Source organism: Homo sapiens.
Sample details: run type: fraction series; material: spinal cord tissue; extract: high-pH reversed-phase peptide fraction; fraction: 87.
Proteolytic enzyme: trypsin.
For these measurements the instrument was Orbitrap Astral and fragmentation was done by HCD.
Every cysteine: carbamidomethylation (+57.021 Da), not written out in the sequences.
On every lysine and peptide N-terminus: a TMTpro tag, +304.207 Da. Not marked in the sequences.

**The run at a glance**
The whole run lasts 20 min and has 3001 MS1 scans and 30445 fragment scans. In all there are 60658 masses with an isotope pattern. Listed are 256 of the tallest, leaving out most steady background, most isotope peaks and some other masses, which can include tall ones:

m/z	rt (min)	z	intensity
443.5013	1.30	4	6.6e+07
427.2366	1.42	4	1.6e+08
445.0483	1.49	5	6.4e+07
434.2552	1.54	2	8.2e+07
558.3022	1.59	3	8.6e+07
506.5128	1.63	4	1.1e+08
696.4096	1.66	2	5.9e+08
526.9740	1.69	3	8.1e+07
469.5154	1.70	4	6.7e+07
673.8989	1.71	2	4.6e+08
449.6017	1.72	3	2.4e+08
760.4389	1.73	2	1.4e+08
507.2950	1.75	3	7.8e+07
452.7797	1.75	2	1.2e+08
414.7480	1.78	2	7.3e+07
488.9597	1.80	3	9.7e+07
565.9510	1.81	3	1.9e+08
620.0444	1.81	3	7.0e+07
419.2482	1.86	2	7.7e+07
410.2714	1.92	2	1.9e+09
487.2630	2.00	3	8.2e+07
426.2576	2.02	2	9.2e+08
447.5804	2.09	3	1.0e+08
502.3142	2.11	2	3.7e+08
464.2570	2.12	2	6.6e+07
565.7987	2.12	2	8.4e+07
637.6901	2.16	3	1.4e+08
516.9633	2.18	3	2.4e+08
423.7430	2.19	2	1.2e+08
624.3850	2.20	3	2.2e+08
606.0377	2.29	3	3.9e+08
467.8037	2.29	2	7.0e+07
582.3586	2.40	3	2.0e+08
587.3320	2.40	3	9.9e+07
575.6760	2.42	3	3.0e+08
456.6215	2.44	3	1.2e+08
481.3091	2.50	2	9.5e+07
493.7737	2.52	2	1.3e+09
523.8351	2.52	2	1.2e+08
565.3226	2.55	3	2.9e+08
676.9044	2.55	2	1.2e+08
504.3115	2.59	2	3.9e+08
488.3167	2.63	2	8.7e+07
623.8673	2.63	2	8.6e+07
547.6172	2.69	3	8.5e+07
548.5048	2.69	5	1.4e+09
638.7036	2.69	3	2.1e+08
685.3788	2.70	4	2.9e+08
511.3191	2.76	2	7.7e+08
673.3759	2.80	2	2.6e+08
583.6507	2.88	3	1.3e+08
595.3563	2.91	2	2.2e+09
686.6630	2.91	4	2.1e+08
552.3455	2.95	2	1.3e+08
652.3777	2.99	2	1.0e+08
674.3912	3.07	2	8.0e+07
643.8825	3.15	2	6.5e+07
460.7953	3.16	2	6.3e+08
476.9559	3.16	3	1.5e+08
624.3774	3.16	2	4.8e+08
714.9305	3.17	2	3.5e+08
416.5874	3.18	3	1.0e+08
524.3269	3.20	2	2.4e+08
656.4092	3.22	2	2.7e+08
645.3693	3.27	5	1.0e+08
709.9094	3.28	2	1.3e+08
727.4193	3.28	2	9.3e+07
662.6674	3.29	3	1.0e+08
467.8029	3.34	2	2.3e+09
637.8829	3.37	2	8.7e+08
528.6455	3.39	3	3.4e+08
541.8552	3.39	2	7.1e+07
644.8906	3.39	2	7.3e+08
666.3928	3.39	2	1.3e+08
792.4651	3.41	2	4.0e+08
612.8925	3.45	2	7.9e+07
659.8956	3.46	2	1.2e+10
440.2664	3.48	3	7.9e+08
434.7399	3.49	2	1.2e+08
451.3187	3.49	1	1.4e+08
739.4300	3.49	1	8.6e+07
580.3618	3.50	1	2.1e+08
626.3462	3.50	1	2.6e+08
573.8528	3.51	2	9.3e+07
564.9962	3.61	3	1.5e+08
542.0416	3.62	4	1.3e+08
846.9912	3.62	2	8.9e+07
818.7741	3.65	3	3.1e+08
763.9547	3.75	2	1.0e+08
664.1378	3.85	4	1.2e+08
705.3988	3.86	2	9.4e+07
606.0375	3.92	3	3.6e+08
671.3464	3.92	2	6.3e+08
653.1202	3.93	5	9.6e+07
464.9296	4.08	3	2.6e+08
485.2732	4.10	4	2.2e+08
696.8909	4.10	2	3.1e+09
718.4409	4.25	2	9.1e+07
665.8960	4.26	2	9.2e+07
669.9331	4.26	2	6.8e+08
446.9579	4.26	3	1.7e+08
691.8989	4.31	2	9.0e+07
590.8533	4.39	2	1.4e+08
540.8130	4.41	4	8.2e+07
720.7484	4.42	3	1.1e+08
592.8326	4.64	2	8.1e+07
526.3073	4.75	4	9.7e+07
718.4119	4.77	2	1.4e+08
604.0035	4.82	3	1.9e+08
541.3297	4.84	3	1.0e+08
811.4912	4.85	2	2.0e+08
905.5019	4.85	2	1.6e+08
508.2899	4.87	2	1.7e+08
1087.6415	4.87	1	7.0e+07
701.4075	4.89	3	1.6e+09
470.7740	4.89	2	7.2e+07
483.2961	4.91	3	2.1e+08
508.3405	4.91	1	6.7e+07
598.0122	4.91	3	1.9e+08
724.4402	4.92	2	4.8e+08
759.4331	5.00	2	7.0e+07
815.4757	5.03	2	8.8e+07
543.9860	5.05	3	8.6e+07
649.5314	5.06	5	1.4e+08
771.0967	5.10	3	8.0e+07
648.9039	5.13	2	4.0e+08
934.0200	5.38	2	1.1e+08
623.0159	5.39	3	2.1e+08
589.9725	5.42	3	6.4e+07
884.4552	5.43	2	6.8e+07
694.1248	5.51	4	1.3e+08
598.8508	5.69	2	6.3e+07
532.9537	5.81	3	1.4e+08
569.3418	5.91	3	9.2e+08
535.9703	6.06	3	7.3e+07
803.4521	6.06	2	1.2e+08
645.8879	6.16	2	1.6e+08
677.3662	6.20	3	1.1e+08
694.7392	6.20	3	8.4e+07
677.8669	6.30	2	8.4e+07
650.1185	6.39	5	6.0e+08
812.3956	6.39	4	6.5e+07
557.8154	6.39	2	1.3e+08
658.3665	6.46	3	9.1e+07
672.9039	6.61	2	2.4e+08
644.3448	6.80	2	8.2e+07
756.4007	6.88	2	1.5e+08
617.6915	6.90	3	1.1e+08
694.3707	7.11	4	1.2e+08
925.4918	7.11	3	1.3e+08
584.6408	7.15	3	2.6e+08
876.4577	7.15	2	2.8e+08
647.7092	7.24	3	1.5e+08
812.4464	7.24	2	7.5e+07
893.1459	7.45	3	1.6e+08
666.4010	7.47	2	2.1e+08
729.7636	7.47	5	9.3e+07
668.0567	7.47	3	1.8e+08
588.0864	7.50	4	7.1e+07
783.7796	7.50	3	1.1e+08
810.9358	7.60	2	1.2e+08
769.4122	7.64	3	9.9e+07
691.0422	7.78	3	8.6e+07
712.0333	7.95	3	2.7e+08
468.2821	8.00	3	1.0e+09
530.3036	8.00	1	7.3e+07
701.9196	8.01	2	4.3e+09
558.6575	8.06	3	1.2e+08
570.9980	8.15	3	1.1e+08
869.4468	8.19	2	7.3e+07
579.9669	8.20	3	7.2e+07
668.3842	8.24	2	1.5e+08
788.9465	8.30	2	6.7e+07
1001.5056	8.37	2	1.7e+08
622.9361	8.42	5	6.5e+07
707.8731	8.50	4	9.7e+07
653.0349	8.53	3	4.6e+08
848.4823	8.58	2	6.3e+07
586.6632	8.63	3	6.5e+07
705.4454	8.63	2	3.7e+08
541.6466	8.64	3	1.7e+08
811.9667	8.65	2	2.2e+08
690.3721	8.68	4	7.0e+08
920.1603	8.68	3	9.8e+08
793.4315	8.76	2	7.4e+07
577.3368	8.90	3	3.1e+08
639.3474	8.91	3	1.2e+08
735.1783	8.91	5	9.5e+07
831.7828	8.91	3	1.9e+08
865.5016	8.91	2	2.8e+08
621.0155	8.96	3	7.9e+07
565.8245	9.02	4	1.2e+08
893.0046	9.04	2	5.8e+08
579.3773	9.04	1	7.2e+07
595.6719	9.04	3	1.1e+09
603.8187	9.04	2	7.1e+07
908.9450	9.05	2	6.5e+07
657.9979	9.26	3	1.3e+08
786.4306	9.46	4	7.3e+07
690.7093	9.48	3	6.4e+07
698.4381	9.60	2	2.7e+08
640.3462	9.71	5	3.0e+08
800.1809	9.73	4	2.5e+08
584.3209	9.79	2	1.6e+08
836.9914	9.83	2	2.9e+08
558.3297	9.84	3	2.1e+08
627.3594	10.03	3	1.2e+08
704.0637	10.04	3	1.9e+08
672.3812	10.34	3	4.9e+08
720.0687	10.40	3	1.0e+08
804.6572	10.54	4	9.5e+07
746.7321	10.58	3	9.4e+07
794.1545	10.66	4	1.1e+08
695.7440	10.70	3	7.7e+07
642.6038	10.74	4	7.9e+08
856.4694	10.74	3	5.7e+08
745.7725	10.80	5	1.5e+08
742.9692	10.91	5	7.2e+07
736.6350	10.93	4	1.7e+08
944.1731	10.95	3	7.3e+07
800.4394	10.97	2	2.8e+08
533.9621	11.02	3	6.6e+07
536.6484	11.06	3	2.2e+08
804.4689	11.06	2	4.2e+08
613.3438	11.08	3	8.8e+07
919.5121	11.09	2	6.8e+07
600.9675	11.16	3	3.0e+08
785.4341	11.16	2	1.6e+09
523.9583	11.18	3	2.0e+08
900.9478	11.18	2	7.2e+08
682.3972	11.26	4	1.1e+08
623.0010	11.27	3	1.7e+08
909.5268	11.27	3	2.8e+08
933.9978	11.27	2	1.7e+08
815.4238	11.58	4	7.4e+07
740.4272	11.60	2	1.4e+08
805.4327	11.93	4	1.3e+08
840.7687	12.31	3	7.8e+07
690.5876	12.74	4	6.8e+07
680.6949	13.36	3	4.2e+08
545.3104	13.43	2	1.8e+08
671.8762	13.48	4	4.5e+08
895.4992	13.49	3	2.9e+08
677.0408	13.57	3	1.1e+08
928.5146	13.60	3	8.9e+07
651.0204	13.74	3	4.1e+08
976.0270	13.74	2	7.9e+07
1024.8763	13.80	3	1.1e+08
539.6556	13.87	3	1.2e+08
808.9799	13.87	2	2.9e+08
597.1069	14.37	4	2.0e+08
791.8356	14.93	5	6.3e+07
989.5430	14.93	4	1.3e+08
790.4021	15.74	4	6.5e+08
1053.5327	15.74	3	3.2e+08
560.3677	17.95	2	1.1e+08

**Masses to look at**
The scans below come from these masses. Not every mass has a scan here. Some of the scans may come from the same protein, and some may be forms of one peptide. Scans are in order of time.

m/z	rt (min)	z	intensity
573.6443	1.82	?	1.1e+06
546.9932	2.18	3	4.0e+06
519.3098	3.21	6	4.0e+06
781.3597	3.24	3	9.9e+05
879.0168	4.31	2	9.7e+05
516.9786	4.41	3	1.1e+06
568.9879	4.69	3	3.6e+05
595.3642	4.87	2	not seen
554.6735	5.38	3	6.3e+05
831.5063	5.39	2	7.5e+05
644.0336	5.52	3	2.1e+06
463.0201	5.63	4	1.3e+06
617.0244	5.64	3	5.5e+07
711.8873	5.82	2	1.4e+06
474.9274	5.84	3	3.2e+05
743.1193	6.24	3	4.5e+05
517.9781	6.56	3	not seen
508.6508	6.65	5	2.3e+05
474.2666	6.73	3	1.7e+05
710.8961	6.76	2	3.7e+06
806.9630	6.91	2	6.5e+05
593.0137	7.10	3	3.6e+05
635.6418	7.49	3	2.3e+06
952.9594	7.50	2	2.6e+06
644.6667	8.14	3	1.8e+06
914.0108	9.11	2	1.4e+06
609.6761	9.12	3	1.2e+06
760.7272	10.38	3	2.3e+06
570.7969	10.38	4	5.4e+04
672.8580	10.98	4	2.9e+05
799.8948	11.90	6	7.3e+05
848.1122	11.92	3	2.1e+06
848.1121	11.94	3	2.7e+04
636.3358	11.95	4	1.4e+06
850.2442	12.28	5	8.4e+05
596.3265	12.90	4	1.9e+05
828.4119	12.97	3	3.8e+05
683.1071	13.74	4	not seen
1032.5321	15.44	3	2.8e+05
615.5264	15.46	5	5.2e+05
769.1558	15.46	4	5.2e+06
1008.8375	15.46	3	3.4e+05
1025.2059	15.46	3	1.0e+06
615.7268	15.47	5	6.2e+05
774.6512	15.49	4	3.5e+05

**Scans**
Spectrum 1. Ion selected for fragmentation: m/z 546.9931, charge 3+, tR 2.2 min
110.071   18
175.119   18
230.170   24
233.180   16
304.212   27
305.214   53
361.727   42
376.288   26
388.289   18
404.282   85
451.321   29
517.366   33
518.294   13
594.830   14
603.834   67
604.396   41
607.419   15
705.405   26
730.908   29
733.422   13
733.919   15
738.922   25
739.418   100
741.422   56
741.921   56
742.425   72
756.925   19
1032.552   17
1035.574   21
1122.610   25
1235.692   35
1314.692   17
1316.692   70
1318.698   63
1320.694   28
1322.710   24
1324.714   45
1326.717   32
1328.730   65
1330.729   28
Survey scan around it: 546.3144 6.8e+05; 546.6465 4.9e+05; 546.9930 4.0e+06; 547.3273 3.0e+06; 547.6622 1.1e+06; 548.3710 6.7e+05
Proposed sequence: VISPSEDRK [very high]
Identified fragments: 304.212 is y2++, 305.214 is whole tag, 361.727 is y3++, 376.288 is a1, 404.282 is b1, 451.321 is y1, 517.366 is b2, 518.294 is y6++, 594.830 is b8++, 604.396 is b3, 607.419 is y2, 1032.552 is b7, 1035.574 is y6, 1122.610 is y7, 1235.692 is y8

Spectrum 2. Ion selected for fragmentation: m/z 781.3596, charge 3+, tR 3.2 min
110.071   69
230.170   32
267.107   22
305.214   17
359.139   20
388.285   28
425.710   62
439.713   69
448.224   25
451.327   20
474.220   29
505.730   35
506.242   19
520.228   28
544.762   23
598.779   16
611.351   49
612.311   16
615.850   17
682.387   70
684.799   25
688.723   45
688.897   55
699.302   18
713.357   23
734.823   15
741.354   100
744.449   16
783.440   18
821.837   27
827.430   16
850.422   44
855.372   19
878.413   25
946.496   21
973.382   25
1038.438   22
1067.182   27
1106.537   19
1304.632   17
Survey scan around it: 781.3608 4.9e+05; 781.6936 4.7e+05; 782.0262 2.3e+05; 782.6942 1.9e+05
Proposed sequence: FCEHCPTCYTACK [very high]
Identified fragments: 110.071 is immonium H, 267.107 is int. EH, 305.214 is whole tag, 359.139 is int. CPT, 439.713 is b4++, 451.327 is y1, 544.762 is y6-H2O++, 611.351 is y2, 612.311 is b2, 682.387 is y3, 713.357 is a3, 741.354 is b3, 783.440 is y4, 821.837 is b10-H2O++, 850.422 is a4, 878.413 is b4, 946.496 is y5, 1038.438 is b5, 1106.537 is y6, 1304.632 is y8

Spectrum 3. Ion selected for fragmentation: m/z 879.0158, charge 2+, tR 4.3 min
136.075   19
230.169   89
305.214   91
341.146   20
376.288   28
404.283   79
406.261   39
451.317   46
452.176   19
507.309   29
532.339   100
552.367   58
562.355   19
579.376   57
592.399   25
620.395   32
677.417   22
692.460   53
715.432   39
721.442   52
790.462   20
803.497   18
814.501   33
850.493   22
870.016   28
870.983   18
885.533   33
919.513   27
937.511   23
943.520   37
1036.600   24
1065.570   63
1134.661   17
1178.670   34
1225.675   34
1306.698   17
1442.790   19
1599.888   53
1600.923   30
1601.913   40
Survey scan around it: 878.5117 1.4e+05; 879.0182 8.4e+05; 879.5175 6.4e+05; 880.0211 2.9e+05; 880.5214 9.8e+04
Proposed sequence: TTLTSEQIQK [very high]
Identified fragments: 305.214 is whole tag, 406.261 is b1, 451.317 is y1, 507.309 is b2, 562.355 is y2-NH3, 579.376 is y2, 592.399 is a3, 620.395 is b3, 692.460 is y3, 721.442 is b4, 790.462 is b5-H2O, 803.497 is y4-NH3, 870.016 is p-H2O++, 919.513 is b6-H2O, 937.511 is b6, 1036.600 is y6, 1065.570 is b7, 1178.670 is b8, 1306.698 is b9

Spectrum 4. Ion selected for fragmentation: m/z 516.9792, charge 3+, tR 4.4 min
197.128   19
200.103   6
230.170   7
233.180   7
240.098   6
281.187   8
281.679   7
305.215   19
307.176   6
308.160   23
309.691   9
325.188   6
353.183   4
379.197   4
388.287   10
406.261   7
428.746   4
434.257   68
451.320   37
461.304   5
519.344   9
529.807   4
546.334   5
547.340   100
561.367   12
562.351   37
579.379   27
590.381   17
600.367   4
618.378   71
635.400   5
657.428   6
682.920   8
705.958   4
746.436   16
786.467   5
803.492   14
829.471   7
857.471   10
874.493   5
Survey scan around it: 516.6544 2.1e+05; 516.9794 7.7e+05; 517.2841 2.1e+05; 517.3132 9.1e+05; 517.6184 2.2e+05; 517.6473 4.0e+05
Proposed sequence: ELAQQ[Ammonia-loss]IQK [low]
Identified fragments: 200.103 is int. AQ, 240.098 is int. QQ[Ammonia-loss], 281.679 is y2-NH3++, 305.215 is whole tag, 353.183 is int. QQ[Ammonia-loss]I, 406.261 is a1, 434.257 is b1, 451.320 is y1, 519.344 is a2, 547.340 is b2, 561.367 is y2-H2O, 562.351 is y2-NH3, 579.379 is y2, 590.381 is a3, 600.367 is b3-H2O, 618.378 is b3, 746.436 is b4, 786.467 is y4-NH3, 803.492 is y4, 829.471 is a5, 857.471 is b5

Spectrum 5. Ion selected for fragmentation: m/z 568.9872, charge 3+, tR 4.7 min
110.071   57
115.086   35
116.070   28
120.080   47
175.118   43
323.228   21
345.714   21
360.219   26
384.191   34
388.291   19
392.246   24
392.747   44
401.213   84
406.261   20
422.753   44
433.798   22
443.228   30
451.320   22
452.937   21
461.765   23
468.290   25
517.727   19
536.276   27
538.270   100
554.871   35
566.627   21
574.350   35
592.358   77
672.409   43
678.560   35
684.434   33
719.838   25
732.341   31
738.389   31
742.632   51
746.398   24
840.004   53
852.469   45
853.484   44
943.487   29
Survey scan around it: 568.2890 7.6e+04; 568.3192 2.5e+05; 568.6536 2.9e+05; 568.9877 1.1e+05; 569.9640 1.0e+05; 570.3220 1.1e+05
Proposed sequence: TVSPYISIHPER selected as M+2 [very high]
Identified fragments: 110.071 is immonium H, 175.118 is y1, 384.191 is y3-NH3, 401.213 is y3, 406.261 is b1, 538.270 is y4, 574.350 is b3-H2O, 592.358 is b3, 738.389 is y6, 852.469 is b5

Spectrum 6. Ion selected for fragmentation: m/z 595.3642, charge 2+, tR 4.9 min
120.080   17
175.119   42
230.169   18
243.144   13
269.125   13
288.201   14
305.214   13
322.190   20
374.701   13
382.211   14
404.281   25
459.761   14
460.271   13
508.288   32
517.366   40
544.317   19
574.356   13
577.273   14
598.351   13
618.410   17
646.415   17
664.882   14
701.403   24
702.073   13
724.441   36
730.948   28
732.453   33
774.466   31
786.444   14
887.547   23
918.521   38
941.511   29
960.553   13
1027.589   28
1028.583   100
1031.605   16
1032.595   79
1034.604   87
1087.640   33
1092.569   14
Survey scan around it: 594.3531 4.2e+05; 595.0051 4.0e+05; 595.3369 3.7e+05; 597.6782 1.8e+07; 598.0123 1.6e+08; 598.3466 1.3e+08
Proposed sequence: VLEQLQR [very high]
Identified fragments: 175.119 is y1, 305.214 is whole tag, 404.281 is b1, 517.366 is b2, 544.317 is y4, 618.410 is a3, 774.466 is b4, 786.444 is y6, 887.547 is b5

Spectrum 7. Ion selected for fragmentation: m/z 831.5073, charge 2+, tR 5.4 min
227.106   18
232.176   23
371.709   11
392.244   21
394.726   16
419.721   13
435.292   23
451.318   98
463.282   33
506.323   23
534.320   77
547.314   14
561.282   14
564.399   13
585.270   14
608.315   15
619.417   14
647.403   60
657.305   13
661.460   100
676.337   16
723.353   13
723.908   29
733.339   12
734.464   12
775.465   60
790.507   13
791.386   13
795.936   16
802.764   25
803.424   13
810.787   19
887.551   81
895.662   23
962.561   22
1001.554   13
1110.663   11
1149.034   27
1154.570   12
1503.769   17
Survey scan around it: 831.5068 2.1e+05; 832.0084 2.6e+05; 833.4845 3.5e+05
Proposed sequence: SAALQPEPIK [very high]
Identified fragments: 392.244 is b1, 435.292 is a2, 451.318 is y1, 463.282 is b2, 506.323 is a3, 534.320 is b3, 564.399 is y2, 647.403 is b4, 661.460 is y3, 775.465 is b5, 790.507 is y4, 887.551 is y5, 1001.554 is b7

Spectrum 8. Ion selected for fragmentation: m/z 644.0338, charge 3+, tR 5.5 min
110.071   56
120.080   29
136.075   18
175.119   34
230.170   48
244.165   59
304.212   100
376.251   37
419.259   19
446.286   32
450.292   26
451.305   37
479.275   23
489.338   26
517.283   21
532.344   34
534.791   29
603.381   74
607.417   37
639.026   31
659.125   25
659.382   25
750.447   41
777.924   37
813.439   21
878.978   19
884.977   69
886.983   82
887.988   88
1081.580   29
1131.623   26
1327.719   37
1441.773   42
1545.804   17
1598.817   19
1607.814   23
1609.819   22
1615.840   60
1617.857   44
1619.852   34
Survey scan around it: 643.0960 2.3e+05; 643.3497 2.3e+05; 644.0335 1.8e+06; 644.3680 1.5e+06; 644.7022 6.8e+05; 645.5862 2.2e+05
Proposed sequence: AINFVTEEDKR [very high]
Identified fragments: 120.080 is immonium F, 175.119 is y1, 304.212 is y2++, 376.251 is b1, 489.338 is b2, 603.381 is b3, 607.417 is y2, 750.447 is b4, 777.924 is y10++, 1081.580 is y6, 1327.719 is y8, 1441.773 is y9

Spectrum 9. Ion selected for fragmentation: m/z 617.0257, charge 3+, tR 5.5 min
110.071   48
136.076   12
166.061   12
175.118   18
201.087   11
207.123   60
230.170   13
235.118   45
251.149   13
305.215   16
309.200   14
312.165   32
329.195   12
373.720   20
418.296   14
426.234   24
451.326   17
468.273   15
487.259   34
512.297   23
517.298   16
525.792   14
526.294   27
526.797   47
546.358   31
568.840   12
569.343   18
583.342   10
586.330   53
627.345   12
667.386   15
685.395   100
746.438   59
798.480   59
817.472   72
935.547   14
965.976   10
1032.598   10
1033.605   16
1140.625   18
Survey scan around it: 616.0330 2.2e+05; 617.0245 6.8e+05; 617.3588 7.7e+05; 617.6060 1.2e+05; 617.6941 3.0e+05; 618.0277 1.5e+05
Proposed sequence: LQAEAPHIVVGTPGR [very high]
Identified fragments: 110.071 is immonium H, 175.118 is y1, 201.087 is int. AE, 207.123 is int. PH-CO, 235.118 is int. PH, 251.149 is int. HI, 305.215 is whole tag, 312.165 is y3-NH3, 329.195 is y3, 418.296 is b1, 468.273 is y9++, 487.259 is y5, 517.298 is b7-H2O++, 526.294 is b7++, 546.358 is b2, 586.330 is y6, 667.386 is y7-H2O, 685.395 is y7, 746.438 is b4, 798.480 is y8, 817.472 is b5, 935.547 is y9, 1032.598 is y10

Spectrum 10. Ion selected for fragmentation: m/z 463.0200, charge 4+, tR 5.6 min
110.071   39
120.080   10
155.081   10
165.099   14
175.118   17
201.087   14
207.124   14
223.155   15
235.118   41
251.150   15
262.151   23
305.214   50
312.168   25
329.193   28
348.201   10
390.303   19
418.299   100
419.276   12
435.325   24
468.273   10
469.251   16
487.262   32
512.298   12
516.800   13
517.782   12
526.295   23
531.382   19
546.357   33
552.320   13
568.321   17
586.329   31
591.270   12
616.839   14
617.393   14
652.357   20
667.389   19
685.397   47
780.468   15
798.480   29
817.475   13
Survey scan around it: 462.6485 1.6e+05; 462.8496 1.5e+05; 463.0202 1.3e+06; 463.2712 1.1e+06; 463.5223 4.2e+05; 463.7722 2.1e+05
The same neutral mass as scan 9, in a different charge state and at about the same time. Recurring here: that scan's b7++, y1, y3, y5, y6, y7, y8 and y9++.
Proposed sequence: LQAEAPHIVVGTPGR [very high]
Identified fragments: 110.071 is immonium H, 155.081 is int. PG, 165.099 is y3++, 175.118 is y1, 201.087 is int. AE, 207.124 is int. PH-CO, 223.155 is int. HI-CO, 235.118 is int. PH, 251.150 is int. HI, 305.214 is whole tag, 312.168 is y3-NH3, 329.193 is y3, 348.201 is int. PHI, 390.303 is a1, 418.299 is b1, 468.273 is y9++, 469.251 is y5-H2O, 487.262 is y5, 516.800 is y10++, 517.782 is b7-NH3++, 526.295 is b7++, 546.357 is b2, 552.320 is y11++, 568.321 is y6-H2O, 586.329 is y6, 616.839 is y12++, 617.393 is b3, 652.357 is y13++, 667.389 is y7-H2O, 685.397 is y7, 780.468 is y8-H2O, 798.480 is y8, 817.475 is b5

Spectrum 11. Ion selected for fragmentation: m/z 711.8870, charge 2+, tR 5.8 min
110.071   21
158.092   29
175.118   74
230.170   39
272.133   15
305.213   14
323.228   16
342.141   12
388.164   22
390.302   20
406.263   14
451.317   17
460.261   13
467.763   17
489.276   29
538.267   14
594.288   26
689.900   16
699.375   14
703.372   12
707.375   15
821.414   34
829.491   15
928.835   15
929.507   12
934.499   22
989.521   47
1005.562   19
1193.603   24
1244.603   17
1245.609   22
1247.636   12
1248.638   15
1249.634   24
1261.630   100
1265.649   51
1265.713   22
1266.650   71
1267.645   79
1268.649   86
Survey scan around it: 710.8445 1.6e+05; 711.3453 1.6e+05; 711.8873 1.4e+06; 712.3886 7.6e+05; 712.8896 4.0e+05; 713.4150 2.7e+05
Proposed sequence: ECLNLLSNR [very high]
Identified fragments: 158.092 is y1-NH3, 175.118 is y1, 272.133 is y2-NH3, 305.213 is whole tag, 388.164 is int. CLN, 406.263 is a1, 489.276 is y4, 594.288 is b2, 699.375 is y6-NH3, 703.372 is p-NH3++, 707.375 is b3, 821.414 is b4, 829.491 is y7, 934.499 is b5, 989.521 is y8

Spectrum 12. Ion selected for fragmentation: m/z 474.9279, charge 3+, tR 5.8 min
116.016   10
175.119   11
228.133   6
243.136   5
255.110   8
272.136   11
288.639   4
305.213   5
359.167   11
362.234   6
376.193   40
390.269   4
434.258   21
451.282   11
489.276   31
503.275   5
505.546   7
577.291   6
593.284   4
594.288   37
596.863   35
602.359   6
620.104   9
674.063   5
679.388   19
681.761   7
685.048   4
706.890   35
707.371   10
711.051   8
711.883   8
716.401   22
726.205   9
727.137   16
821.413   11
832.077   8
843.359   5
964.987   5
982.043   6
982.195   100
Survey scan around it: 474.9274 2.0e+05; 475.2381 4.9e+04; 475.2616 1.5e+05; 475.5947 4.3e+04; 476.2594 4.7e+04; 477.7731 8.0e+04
Same neutral mass as scan 11, in a different charge state and at about the same time. Shared peaks include scan 11's b2, b3, b4, y1 and y4.
Proposed sequence: ECLNLLSNR [very high]
Identified fragments: 175.119 is y1, 228.133 is int. LN, 272.136 is y2-NH3, 305.213 is whole tag, 359.167 is y3-NH3, 376.193 is y3, 434.258 is b1, 489.276 is y4, 594.288 is b2, 602.359 is y5, 679.388 is a3, 707.371 is b3, 711.883 is p++, 716.401 is y6, 821.413 is b4

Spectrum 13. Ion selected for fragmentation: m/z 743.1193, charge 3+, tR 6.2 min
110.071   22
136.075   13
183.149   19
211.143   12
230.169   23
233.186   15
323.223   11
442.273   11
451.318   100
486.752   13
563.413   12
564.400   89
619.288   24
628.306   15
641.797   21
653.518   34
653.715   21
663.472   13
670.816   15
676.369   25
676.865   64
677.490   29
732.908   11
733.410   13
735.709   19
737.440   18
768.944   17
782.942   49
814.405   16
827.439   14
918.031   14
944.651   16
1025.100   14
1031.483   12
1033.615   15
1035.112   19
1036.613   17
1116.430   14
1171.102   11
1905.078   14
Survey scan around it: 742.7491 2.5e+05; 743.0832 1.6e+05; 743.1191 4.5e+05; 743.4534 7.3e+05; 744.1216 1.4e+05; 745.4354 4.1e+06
Proposed sequence: NKEQEDIVVLK [very high]
Identified fragments: 451.318 is y1, 564.400 is y2, 663.472 is y3, 676.865 is b6++, 733.410 is b7++, 737.440 is p-NH3+++, 782.942 is b8++

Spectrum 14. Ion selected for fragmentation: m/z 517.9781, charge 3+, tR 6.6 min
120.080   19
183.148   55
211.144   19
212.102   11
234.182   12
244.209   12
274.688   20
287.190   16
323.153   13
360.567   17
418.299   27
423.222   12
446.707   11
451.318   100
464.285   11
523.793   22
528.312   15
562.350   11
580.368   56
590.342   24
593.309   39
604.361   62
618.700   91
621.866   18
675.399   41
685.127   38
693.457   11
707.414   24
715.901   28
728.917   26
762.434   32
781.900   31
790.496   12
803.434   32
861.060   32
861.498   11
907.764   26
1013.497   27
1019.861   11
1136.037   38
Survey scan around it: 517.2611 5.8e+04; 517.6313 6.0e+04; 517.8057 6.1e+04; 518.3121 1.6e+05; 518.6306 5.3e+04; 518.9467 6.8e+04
Proposed sequence: IDAASPLEK [very high]
Identified fragments: 418.299 is b1, 451.318 is y1, 562.350 is y2-H2O, 580.368 is y2, 604.361 is b3, 675.399 is b4, 693.457 is y3, 762.434 is b5, 790.496 is y4

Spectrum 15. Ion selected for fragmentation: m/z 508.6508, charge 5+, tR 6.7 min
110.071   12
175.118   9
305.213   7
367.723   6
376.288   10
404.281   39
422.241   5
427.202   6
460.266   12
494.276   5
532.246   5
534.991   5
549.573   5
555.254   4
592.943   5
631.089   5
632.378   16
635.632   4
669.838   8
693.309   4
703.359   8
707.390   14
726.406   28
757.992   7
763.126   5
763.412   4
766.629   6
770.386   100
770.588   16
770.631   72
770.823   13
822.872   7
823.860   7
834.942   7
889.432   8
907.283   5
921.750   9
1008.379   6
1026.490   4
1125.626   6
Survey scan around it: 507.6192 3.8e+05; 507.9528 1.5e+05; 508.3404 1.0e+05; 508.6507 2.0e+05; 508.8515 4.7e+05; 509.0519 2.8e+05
Proposed sequence: VPMMLQDQEHHWYLHDR [very high]
Identified fragments: 110.071 is immonium H, 175.118 is y1, 305.213 is whole tag, 376.288 is a1, 404.281 is b1, 427.202 is y3, 555.254 is y12+++, 592.943 is y13+++, 632.378 is b3, 703.359 is y5, 763.412 is b4, 823.860 is y12-NH3++, 889.432 is y6, 1026.490 is y7

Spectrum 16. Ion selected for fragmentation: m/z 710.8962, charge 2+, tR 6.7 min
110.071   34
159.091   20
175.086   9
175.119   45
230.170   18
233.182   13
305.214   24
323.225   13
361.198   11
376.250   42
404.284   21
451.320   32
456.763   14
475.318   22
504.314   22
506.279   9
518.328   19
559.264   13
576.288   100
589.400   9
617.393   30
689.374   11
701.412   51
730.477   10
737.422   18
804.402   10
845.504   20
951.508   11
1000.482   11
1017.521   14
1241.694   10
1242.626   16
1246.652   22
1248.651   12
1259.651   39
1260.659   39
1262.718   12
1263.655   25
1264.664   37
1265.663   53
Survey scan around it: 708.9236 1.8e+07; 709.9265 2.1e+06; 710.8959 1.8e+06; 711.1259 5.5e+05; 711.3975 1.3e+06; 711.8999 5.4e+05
Proposed sequence: VNVIDNTWR [very high]
Identified fragments: 159.091 is immonium W, 175.119 is y1, 305.214 is whole tag, 361.198 is y2, 404.284 is b1, 518.328 is b2, 559.264 is y4-NH3, 576.288 is y4, 589.400 is a3, 617.393 is b3, 730.477 is b4, 804.402 is y6, 845.504 is b5, 1000.482 is y8-NH3

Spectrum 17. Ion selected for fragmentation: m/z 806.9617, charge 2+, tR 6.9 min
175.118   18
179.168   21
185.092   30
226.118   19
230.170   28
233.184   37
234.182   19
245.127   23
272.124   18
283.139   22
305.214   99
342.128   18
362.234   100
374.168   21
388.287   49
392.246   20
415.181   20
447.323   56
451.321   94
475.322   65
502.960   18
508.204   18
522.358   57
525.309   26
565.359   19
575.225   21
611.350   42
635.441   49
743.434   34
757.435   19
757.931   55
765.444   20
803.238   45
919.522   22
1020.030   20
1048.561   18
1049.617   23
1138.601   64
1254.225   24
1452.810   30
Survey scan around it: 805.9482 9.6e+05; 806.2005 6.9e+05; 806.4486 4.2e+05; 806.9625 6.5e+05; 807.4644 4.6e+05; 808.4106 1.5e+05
Proposed sequence: GLPFEAENK [very high]
Identified fragments: 305.214 is whole tag, 362.234 is b1, 374.168 is int. PFE, 447.323 is a2, 451.321 is y1, 475.322 is b2, 565.359 is y2, 765.444 is y4, 919.522 is b6, 1048.561 is b7, 1138.601 is y7

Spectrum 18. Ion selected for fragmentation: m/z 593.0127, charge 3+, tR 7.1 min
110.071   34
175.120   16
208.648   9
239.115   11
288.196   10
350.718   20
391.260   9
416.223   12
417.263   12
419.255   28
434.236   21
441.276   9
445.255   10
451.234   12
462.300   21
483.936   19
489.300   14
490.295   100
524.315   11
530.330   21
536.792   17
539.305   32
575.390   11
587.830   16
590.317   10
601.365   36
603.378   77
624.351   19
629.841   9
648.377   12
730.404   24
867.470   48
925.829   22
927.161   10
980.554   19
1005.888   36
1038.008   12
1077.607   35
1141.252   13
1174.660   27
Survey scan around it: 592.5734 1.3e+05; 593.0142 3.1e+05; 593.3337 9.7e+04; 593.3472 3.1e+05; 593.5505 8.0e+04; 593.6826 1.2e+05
Proposed sequence: NALPPLHEALLER [very high]
Identified fragments: 110.071 is immonium H, 175.120 is y1, 391.260 is a1, 419.255 is b1, 434.236 is y7++, 445.255 is int. PPLH, 462.300 is a2, 490.295 is b2, 524.315 is b7++, 530.330 is y4, 539.305 is y9++, 575.390 is a3, 587.830 is y10++, 601.365 is y5, 603.378 is b3, 624.351 is b9++, 730.404 is y6, 867.470 is y7, 980.554 is y8, 1077.607 is y9, 1174.660 is y10

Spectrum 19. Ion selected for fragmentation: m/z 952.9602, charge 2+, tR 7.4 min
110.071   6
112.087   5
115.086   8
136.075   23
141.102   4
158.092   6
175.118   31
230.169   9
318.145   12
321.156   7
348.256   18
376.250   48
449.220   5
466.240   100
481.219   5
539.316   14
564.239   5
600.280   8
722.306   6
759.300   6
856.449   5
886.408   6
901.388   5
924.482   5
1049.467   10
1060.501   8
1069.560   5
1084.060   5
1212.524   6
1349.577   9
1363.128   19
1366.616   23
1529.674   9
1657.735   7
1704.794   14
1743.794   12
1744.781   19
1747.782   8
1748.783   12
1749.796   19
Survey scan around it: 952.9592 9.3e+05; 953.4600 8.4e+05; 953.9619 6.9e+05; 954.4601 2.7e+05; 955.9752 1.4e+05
Proposed sequence: AYPGYYFTGDGAYR [very high]
Identified fragments: 112.087 is immonium R-NH3, 136.075 is immonium Y, 158.092 is y1-NH3, 175.118 is y1, 318.145 is int. YPG, 321.156 is y2-NH3, 348.256 is a1, 376.250 is b1, 449.220 is y4-NH3, 466.240 is y4, 539.316 is b2, 564.239 is y5-NH3, 722.306 is y7-NH3, 856.449 is b5, 886.408 is y8, 1049.467 is y9, 1212.524 is y10, 1349.577 is y12-NH3, 1366.616 is y12, 1529.674 is y13

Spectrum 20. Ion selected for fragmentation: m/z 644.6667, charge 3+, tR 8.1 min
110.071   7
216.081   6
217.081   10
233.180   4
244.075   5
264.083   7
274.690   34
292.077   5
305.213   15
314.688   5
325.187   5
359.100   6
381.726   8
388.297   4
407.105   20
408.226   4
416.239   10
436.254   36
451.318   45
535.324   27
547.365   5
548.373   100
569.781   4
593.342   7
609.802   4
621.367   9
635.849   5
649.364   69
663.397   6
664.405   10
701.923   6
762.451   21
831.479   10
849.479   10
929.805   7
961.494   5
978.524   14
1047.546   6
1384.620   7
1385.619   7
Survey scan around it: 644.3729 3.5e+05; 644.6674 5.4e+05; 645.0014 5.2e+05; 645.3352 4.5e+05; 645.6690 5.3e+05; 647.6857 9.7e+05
Proposed sequence: MVNLSECMDPK [very high]
Identified fragments: 217.081 is int. SE, 264.083 is int. CM-CO, 274.690 is y2++, 292.077 is int. CM, 305.213 is whole tag, 407.105 is int. CMD, 436.254 is b1, 451.318 is y1, 535.324 is b2, 548.373 is y2, 621.367 is a3, 649.364 is b3, 663.397 is y3, 762.451 is b4, 831.479 is b5-H2O, 849.479 is b5, 961.494 is b6-NH3, 978.524 is b6, 1384.620 is b9, 1385.619 is b9 M+1

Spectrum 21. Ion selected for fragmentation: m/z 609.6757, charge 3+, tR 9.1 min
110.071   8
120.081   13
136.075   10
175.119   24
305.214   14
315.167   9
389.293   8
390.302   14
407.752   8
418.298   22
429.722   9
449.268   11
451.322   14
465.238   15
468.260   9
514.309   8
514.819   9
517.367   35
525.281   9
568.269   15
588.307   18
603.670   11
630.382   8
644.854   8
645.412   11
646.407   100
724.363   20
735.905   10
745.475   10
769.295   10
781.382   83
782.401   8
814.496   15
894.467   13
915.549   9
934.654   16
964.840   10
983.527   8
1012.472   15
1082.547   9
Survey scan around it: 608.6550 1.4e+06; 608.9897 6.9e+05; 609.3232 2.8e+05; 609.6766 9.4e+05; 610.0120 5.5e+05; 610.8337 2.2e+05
Proposed sequence: LVEVSTIGGVTYER [very high]
Identified fragments: 136.075 is immonium Y, 175.119 is y1, 305.214 is whole tag, 315.167 is int. GGVT, 390.302 is a1, 418.298 is b1, 517.367 is b2, 568.269 is y4, 603.670 is p-H2O+++, 646.407 is b3, 724.363 is y6, 745.475 is b4, 781.382 is y7, 814.496 is b5-H2O, 894.467 is y8, 915.549 is b6-H2O, 1082.547 is y10

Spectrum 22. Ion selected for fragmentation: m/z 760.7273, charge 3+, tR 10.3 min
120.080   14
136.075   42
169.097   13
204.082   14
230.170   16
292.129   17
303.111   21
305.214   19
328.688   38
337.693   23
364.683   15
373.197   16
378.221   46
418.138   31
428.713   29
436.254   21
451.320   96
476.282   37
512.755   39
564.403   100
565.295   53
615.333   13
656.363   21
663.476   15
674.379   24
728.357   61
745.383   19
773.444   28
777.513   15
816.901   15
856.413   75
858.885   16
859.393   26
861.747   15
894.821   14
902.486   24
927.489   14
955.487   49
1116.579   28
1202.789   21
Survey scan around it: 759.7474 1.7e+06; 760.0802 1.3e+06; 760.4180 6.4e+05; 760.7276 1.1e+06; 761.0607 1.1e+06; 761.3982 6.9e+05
Proposed sequence: MEYQVCAADMNVLK [very high]
Identified fragments: 136.075 is immonium Y, 292.129 is int. YQ, 303.111 is int. CAA, 305.214 is whole tag, 418.138 is int. CAAD, 436.254 is b1, 451.320 is y1, 564.403 is y2, 565.295 is b2, 663.476 is y3, 728.357 is b3, 777.513 is y4, 856.413 is b4, 927.489 is a5, 955.487 is b5

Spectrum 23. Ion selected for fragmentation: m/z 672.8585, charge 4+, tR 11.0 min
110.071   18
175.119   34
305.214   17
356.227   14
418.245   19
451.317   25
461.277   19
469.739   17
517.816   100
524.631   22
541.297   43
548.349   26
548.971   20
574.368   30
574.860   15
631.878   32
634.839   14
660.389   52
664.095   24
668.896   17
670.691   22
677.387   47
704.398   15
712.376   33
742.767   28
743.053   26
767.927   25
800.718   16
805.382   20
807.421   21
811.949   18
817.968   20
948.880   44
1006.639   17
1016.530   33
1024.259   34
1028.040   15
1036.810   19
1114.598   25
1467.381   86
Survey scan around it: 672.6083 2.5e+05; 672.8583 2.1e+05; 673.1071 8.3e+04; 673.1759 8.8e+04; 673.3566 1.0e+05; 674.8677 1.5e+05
Proposed sequence: RDVVFLIDGSQSAGPEFQYVR selected as M+1 [high]
Identified fragments: 175.119 is y1, 305.214 is whole tag, 461.277 is b5++, 469.739 is y7++, 517.816 is b6++, 548.349 is a2, 574.368 is b7++, 631.878 is b8++, 660.389 is b9++, 712.376 is y5, 767.927 is b11++

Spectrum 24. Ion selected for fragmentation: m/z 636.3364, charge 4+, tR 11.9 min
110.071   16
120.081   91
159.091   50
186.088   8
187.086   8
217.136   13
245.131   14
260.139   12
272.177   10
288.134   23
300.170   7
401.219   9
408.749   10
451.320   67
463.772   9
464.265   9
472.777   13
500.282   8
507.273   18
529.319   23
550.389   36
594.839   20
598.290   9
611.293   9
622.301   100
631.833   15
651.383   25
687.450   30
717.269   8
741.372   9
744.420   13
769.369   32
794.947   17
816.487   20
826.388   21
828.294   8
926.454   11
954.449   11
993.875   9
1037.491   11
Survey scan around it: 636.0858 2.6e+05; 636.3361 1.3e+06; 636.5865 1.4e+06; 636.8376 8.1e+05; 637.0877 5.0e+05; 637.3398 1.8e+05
Proposed sequence: SDDFGQTWIMIQEHVK [very high]
Identified fragments: 110.071 is immonium H, 120.081 is immonium F, 159.091 is immonium W, 186.088 is int. GQ, 217.136 is int. IM-CO, 245.131 is int. IM, 260.139 is int. TW-CO, 272.177 is int. WI-CO, 288.134 is int. TW, 300.170 is int. WI, 401.219 is int. TWI, 408.749 is y4++, 451.320 is y1, 463.772 is y5-H2O++, 464.265 is y5-NH3++, 472.777 is y5++, 507.273 is b2, 529.319 is y6++, 550.389 is y2, 594.839 is y7++, 622.301 is b3, 631.833 is p-H2O++++, 651.383 is y8++, 687.450 is y3, 741.372 is a4, 744.420 is y9++, 769.369 is b4, 794.947 is y10++, 816.487 is y4, 826.388 is b5, 926.454 is a6, 954.449 is b6, 1037.491 is b7-H2O

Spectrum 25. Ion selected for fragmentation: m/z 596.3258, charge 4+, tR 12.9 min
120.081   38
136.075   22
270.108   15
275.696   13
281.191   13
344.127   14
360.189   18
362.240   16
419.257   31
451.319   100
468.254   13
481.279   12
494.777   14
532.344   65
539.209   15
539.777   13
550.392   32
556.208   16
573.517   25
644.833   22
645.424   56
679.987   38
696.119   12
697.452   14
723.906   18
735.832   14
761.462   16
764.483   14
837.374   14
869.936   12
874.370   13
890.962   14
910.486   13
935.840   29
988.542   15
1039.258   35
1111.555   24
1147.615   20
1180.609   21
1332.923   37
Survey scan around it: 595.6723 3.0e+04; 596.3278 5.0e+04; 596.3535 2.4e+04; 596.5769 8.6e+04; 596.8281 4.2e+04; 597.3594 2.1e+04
Proposed sequence: NLIPMDPN[Deamidated]GLSDPYVK [low]
Identified fragments: 136.075 is immonium Y, 270.108 is int. PN[Deamidated]G, 275.696 is y2++, 344.127 is int. PMD, 360.189 is int. PYV, 419.257 is b1, 451.319 is y1, 532.344 is b2, 550.392 is y2, 556.208 is int. PMDPN[Deamidated], 645.424 is b3, 988.542 is b6

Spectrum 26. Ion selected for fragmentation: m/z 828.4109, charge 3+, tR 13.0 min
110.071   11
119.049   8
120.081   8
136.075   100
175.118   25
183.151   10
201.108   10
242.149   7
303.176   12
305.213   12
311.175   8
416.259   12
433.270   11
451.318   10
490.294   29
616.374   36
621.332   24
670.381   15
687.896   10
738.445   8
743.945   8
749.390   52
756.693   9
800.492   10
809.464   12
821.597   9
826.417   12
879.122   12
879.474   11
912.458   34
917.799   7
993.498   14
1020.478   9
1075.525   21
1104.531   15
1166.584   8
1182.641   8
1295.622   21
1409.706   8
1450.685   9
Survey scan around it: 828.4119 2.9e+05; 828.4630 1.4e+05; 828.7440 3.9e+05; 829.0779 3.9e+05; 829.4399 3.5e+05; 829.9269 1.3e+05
Proposed sequence: QGMQYYLSSQDFDSLLQR [very high]
Identified fragments: 120.081 is immonium F, 136.075 is immonium Y, 175.118 is y1, 242.149 is int. LQ, 303.176 is y2, 305.213 is whole tag, 416.259 is y3, 433.270 is b1, 490.294 is b2, 616.374 is y5, 621.332 is b3, 749.390 is b4, 912.458 is b5, 993.498 is y8, 1075.525 is b6, 1104.531 is y9-NH3, 1295.622 is y11

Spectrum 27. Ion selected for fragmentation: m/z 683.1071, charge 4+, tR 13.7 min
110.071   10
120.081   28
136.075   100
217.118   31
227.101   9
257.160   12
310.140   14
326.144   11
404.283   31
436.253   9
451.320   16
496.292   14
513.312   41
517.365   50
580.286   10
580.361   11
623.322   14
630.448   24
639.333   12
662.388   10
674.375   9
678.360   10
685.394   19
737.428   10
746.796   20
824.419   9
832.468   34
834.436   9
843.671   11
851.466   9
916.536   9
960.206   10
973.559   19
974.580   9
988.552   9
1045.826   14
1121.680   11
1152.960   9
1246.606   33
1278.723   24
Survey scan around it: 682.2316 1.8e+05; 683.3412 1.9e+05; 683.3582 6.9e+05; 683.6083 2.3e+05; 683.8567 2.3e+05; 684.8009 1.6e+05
Proposed sequence: VLLNDGGYYDPETGVFTAPLAGR [high]
Identified fragments: 120.081 is immonium F, 136.075 is immonium Y, 227.101 is int. PE, 257.160 is y5++, 404.283 is b1, 513.312 is y5, 517.365 is b2, 630.448 is b3, 685.394 is y7, 832.468 is y8, 916.536 is b6, 973.559 is b7, 988.552 is y10

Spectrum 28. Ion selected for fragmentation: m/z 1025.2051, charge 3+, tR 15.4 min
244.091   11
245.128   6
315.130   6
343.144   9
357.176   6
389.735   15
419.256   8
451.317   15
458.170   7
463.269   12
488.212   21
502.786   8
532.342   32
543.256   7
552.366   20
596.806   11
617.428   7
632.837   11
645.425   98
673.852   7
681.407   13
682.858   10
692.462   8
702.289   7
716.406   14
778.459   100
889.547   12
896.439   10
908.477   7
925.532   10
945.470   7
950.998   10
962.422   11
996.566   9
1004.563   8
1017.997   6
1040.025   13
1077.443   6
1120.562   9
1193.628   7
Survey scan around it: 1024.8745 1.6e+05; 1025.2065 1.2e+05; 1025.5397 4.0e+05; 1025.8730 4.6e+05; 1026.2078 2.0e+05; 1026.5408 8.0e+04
Proposed sequence: NLIPFDQMTIEDLNEAFPETK [very high]
Identified fragments: 244.091 is int. DQ, 245.128 is int. PF, 315.130 is int. NEA, 357.176 is int. LNE, 389.735 is y4++, 419.256 is b1, 451.317 is y1, 463.269 is y5++, 488.212 is int. PFDQ, 532.342 is b2, 552.366 is y2, 617.428 is a3, 645.425 is b3, 681.407 is y3, 778.459 is y4, 889.547 is b5, 925.532 is y5, 996.566 is y6, 1004.563 is b6

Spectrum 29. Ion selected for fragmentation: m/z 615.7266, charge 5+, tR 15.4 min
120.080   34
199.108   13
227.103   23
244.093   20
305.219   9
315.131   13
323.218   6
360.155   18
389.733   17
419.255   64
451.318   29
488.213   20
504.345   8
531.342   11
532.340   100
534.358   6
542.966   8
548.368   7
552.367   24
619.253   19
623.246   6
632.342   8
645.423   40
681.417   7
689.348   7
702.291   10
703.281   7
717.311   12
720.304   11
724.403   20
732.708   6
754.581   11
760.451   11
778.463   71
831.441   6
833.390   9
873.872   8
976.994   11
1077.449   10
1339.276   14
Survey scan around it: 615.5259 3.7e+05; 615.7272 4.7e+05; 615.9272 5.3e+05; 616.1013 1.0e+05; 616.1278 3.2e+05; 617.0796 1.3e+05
Proposed sequence: NLIPFDQMTIEDLNEAFPETK selected as M+1 [high]
Identified fragments: 120.080 is immonium F, 199.108 is int. PE-CO, 227.103 is int. PE, 244.093 is int. DQ, 315.131 is int. NEA, 360.155 is int. PFD, 389.733 is y4++, 419.255 is b1, 451.318 is y1, 488.213 is int. PFDQ, 504.345 is a2, 532.340 is b2, 534.358 is y2-H2O, 552.367 is y2, 619.253 is int. PFDQM, 645.423 is b3, 681.417 is y3, 720.304 is int. PFDQMT, 760.451 is y4-H2O, 778.463 is y4

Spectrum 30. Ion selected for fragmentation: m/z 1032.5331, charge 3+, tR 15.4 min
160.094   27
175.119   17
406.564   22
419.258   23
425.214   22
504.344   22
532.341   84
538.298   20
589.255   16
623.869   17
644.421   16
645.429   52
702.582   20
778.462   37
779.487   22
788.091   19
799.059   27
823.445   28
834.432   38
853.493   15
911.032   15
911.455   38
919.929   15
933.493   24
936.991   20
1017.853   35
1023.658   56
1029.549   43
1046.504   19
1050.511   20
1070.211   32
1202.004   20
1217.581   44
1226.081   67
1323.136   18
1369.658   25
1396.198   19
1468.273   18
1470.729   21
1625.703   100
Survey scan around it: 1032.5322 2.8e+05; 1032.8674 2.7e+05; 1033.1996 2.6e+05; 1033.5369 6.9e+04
Proposed sequence: NLIPFDQMTIEDLNEAFPETK with a sodium ion in place of a proton (+21.982 Da) (unlocalised) [low]
Identified fragments: 419.258 is b1, 504.344 is a2, 532.341 is b2, 645.429 is b3, 778.462 is y4, 1046.504 is y15++, 1217.581 is y18-NH3++, 1226.081 is y18++

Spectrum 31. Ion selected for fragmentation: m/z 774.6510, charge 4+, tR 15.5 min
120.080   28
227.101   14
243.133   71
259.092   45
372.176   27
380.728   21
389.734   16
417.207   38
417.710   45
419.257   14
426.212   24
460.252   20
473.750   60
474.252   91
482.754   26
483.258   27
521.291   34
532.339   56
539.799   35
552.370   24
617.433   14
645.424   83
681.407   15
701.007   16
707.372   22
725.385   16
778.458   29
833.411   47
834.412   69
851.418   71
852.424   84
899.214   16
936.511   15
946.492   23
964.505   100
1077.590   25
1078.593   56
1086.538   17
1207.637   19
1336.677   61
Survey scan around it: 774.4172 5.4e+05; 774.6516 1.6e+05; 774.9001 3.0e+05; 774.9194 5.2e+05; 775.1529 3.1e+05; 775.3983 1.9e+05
Proposed sequence: NLIPFDQMTIEDLNEAFPETK, carrying a sodium ion in place of a proton (+21.982 Da) at an undetermined site [low]
Identified fragments: 120.080 is immonium F, 380.728 is y4-H2O++, 389.734 is y4++, 419.257 is b1, 532.339 is b2, 552.370 is y2, 617.433 is a3, 645.424 is b3, 681.407 is y3, 725.385 is y10-H2O++, 778.458 is y4

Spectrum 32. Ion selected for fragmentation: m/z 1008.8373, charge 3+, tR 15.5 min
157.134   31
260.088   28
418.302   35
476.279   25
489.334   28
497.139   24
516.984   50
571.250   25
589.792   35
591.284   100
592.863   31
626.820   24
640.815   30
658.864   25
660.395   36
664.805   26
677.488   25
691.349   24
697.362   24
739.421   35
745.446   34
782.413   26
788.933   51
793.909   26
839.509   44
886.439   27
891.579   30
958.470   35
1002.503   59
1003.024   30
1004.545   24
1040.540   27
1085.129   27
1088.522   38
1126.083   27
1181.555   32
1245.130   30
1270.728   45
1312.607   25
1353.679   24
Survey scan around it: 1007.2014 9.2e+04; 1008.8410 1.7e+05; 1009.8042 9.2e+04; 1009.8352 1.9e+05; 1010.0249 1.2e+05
Proposed sequence: NLQTCMEVLEALYDGSLGDCK [low]
Identified fragments: 660.395 is b3, 1040.540 is y7, 1181.555 is b7

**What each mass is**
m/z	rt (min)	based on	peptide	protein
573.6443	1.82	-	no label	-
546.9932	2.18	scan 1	VISPSEDRK	PRKCA
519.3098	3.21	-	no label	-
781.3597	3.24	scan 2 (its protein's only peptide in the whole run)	FCEHCPTCYTACK	ITGB8 (rests on one peptide)
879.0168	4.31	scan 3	TTLTSEQIQK	COL6A3
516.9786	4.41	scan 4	ELAQQ[Ammonia-loss]IQK (uncertain)	EIF4A2 (or a close relative), if the peptide is right
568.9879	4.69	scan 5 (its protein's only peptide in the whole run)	TVSPYISIHPER selected as M+2	ITGB8 (rests on one peptide)
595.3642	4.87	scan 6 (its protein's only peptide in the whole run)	VLEQLQR	UBL4A (rests on one peptide)
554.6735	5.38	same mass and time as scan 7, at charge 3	SAALQPEPIK	SORL1
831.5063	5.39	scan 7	SAALQPEPIK	SORL1
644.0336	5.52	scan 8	AINFVTEEDKR	EIF4A2
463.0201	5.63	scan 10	LQAEAPHIVVGTPGR	EIF4A2
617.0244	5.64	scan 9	LQAEAPHIVVGTPGR	EIF4A2
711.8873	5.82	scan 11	ECLNLLSNR	MTX3
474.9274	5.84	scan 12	ECLNLLSNR	MTX3
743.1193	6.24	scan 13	NKEQEDIVVLK	ITSN1
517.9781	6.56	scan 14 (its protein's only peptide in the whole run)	IDAASPLEK	ADH1A (or a close relative) (rests on one peptide)
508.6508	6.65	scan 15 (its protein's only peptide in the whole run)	VPMMLQDQEHHWYLHDR	SERPINA4 (rests on one peptide)
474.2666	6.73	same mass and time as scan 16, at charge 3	VNVIDNTWR	MTX3
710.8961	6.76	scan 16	VNVIDNTWR	MTX3
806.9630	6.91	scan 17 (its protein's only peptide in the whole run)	GLPFEAENK	RBM12 (rests on one peptide)
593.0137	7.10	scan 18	NALPPLHEALLER	THNSL1
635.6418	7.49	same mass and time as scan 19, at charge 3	AYPGYYFTGDGAYR	ACSS1
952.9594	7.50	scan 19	AYPGYYFTGDGAYR	ACSS1
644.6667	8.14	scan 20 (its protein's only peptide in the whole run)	MVNLSECMDPK	ATG7 (rests on one peptide)
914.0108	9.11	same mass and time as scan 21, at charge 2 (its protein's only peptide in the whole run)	LVEVSTIGGVTYER	FABP6 (rests on one peptide)
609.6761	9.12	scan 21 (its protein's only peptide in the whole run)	LVEVSTIGGVTYER	FABP6 (rests on one peptide)
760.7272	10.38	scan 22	MEYQVCAADMNVLK	THNSL1
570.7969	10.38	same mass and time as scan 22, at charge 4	MEYQVCAADMNVLK	THNSL1
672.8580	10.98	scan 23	RDVVFLIDGSQSAGPEFQYVR selected as M+1	COL6A3
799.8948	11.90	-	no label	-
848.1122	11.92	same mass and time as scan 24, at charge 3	SDDFGQTWIMIQEHVK	SORL1
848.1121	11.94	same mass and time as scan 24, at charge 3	SDDFGQTWIMIQEHVK	SORL1
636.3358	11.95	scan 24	SDDFGQTWIMIQEHVK	SORL1
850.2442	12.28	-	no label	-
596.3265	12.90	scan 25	NLIPMDPN[Deamidated]GLSDPYVK (uncertain)	PRKCA (or a close relative), if the peptide is right
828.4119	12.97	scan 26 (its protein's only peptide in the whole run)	QGMQYYLSSQDFDSLLQR	MUL1 (rests on one peptide)
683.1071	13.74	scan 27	VLLNDGGYYDPETGVFTAPLAGR	EMILIN1
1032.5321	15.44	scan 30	NLIPFDQMTIEDLNEAFPETK with a sodium ion in place of a proton (+21.982 Da) (unlocalised) (only a guess)	ATP5PD, if the peptide is right
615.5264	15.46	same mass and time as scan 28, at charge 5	NLIPFDQMTIEDLNEAFPETK	ATP5PD
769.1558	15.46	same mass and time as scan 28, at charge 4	NLIPFDQMTIEDLNEAFPETK	ATP5PD
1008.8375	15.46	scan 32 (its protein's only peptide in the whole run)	NLQTCMEVLEALYDGSLGDCK (uncertain)	NAA15, if the peptide is right (rests on one peptide)
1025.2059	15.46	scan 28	NLIPFDQMTIEDLNEAFPETK	ATP5PD
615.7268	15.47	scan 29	NLIPFDQMTIEDLNEAFPETK selected as M+1	ATP5PD
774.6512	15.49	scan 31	NLIPFDQMTIEDLNEAFPETK plus a sodium ion in place of a proton (+21.982 Da), site not determined (only a guess)	ATP5PD, if the peptide is right

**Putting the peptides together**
- Scans 2 and 5: 2 peptides of Integrin beta-8 (ITGB8, P26012). These scans cover residues 195-206 and 623-635 of its 769 residues.
- Scans 3 and 23: 2 peptides of Collagen alpha-3(VI) chain (COL6A3, P12111). These scans cover residues 1232-1252 and 1409-1418 of its 3177 residues.
- Scans 7 and 24: 2 peptides of Sortilin-related receptor (SORL1, Q92673). These scans cover residues 82-91 and 234-249 of its 2214 residues.
- Scans 8, 9 and 10: 2 peptides of Eukaryotic initiation factor 4A-II (EIF4A2, Q14240). These scans cover residues 148-162 and 373-383 of its 407 residues. Scan 4 may belong here too.
- Scans 11, 12 and 16: 2 peptides of Metaxin-3 (MTX3, Q5HYI7). These scans cover residues 39-47 and 175-183 of its 312 residues.
- Scans 18 and 22: 2 peptides of Threonine synthase-like 1 (THNSL1, Q8IYQ7). These scans cover residues 699-711 and 718-731 of its 743 residues.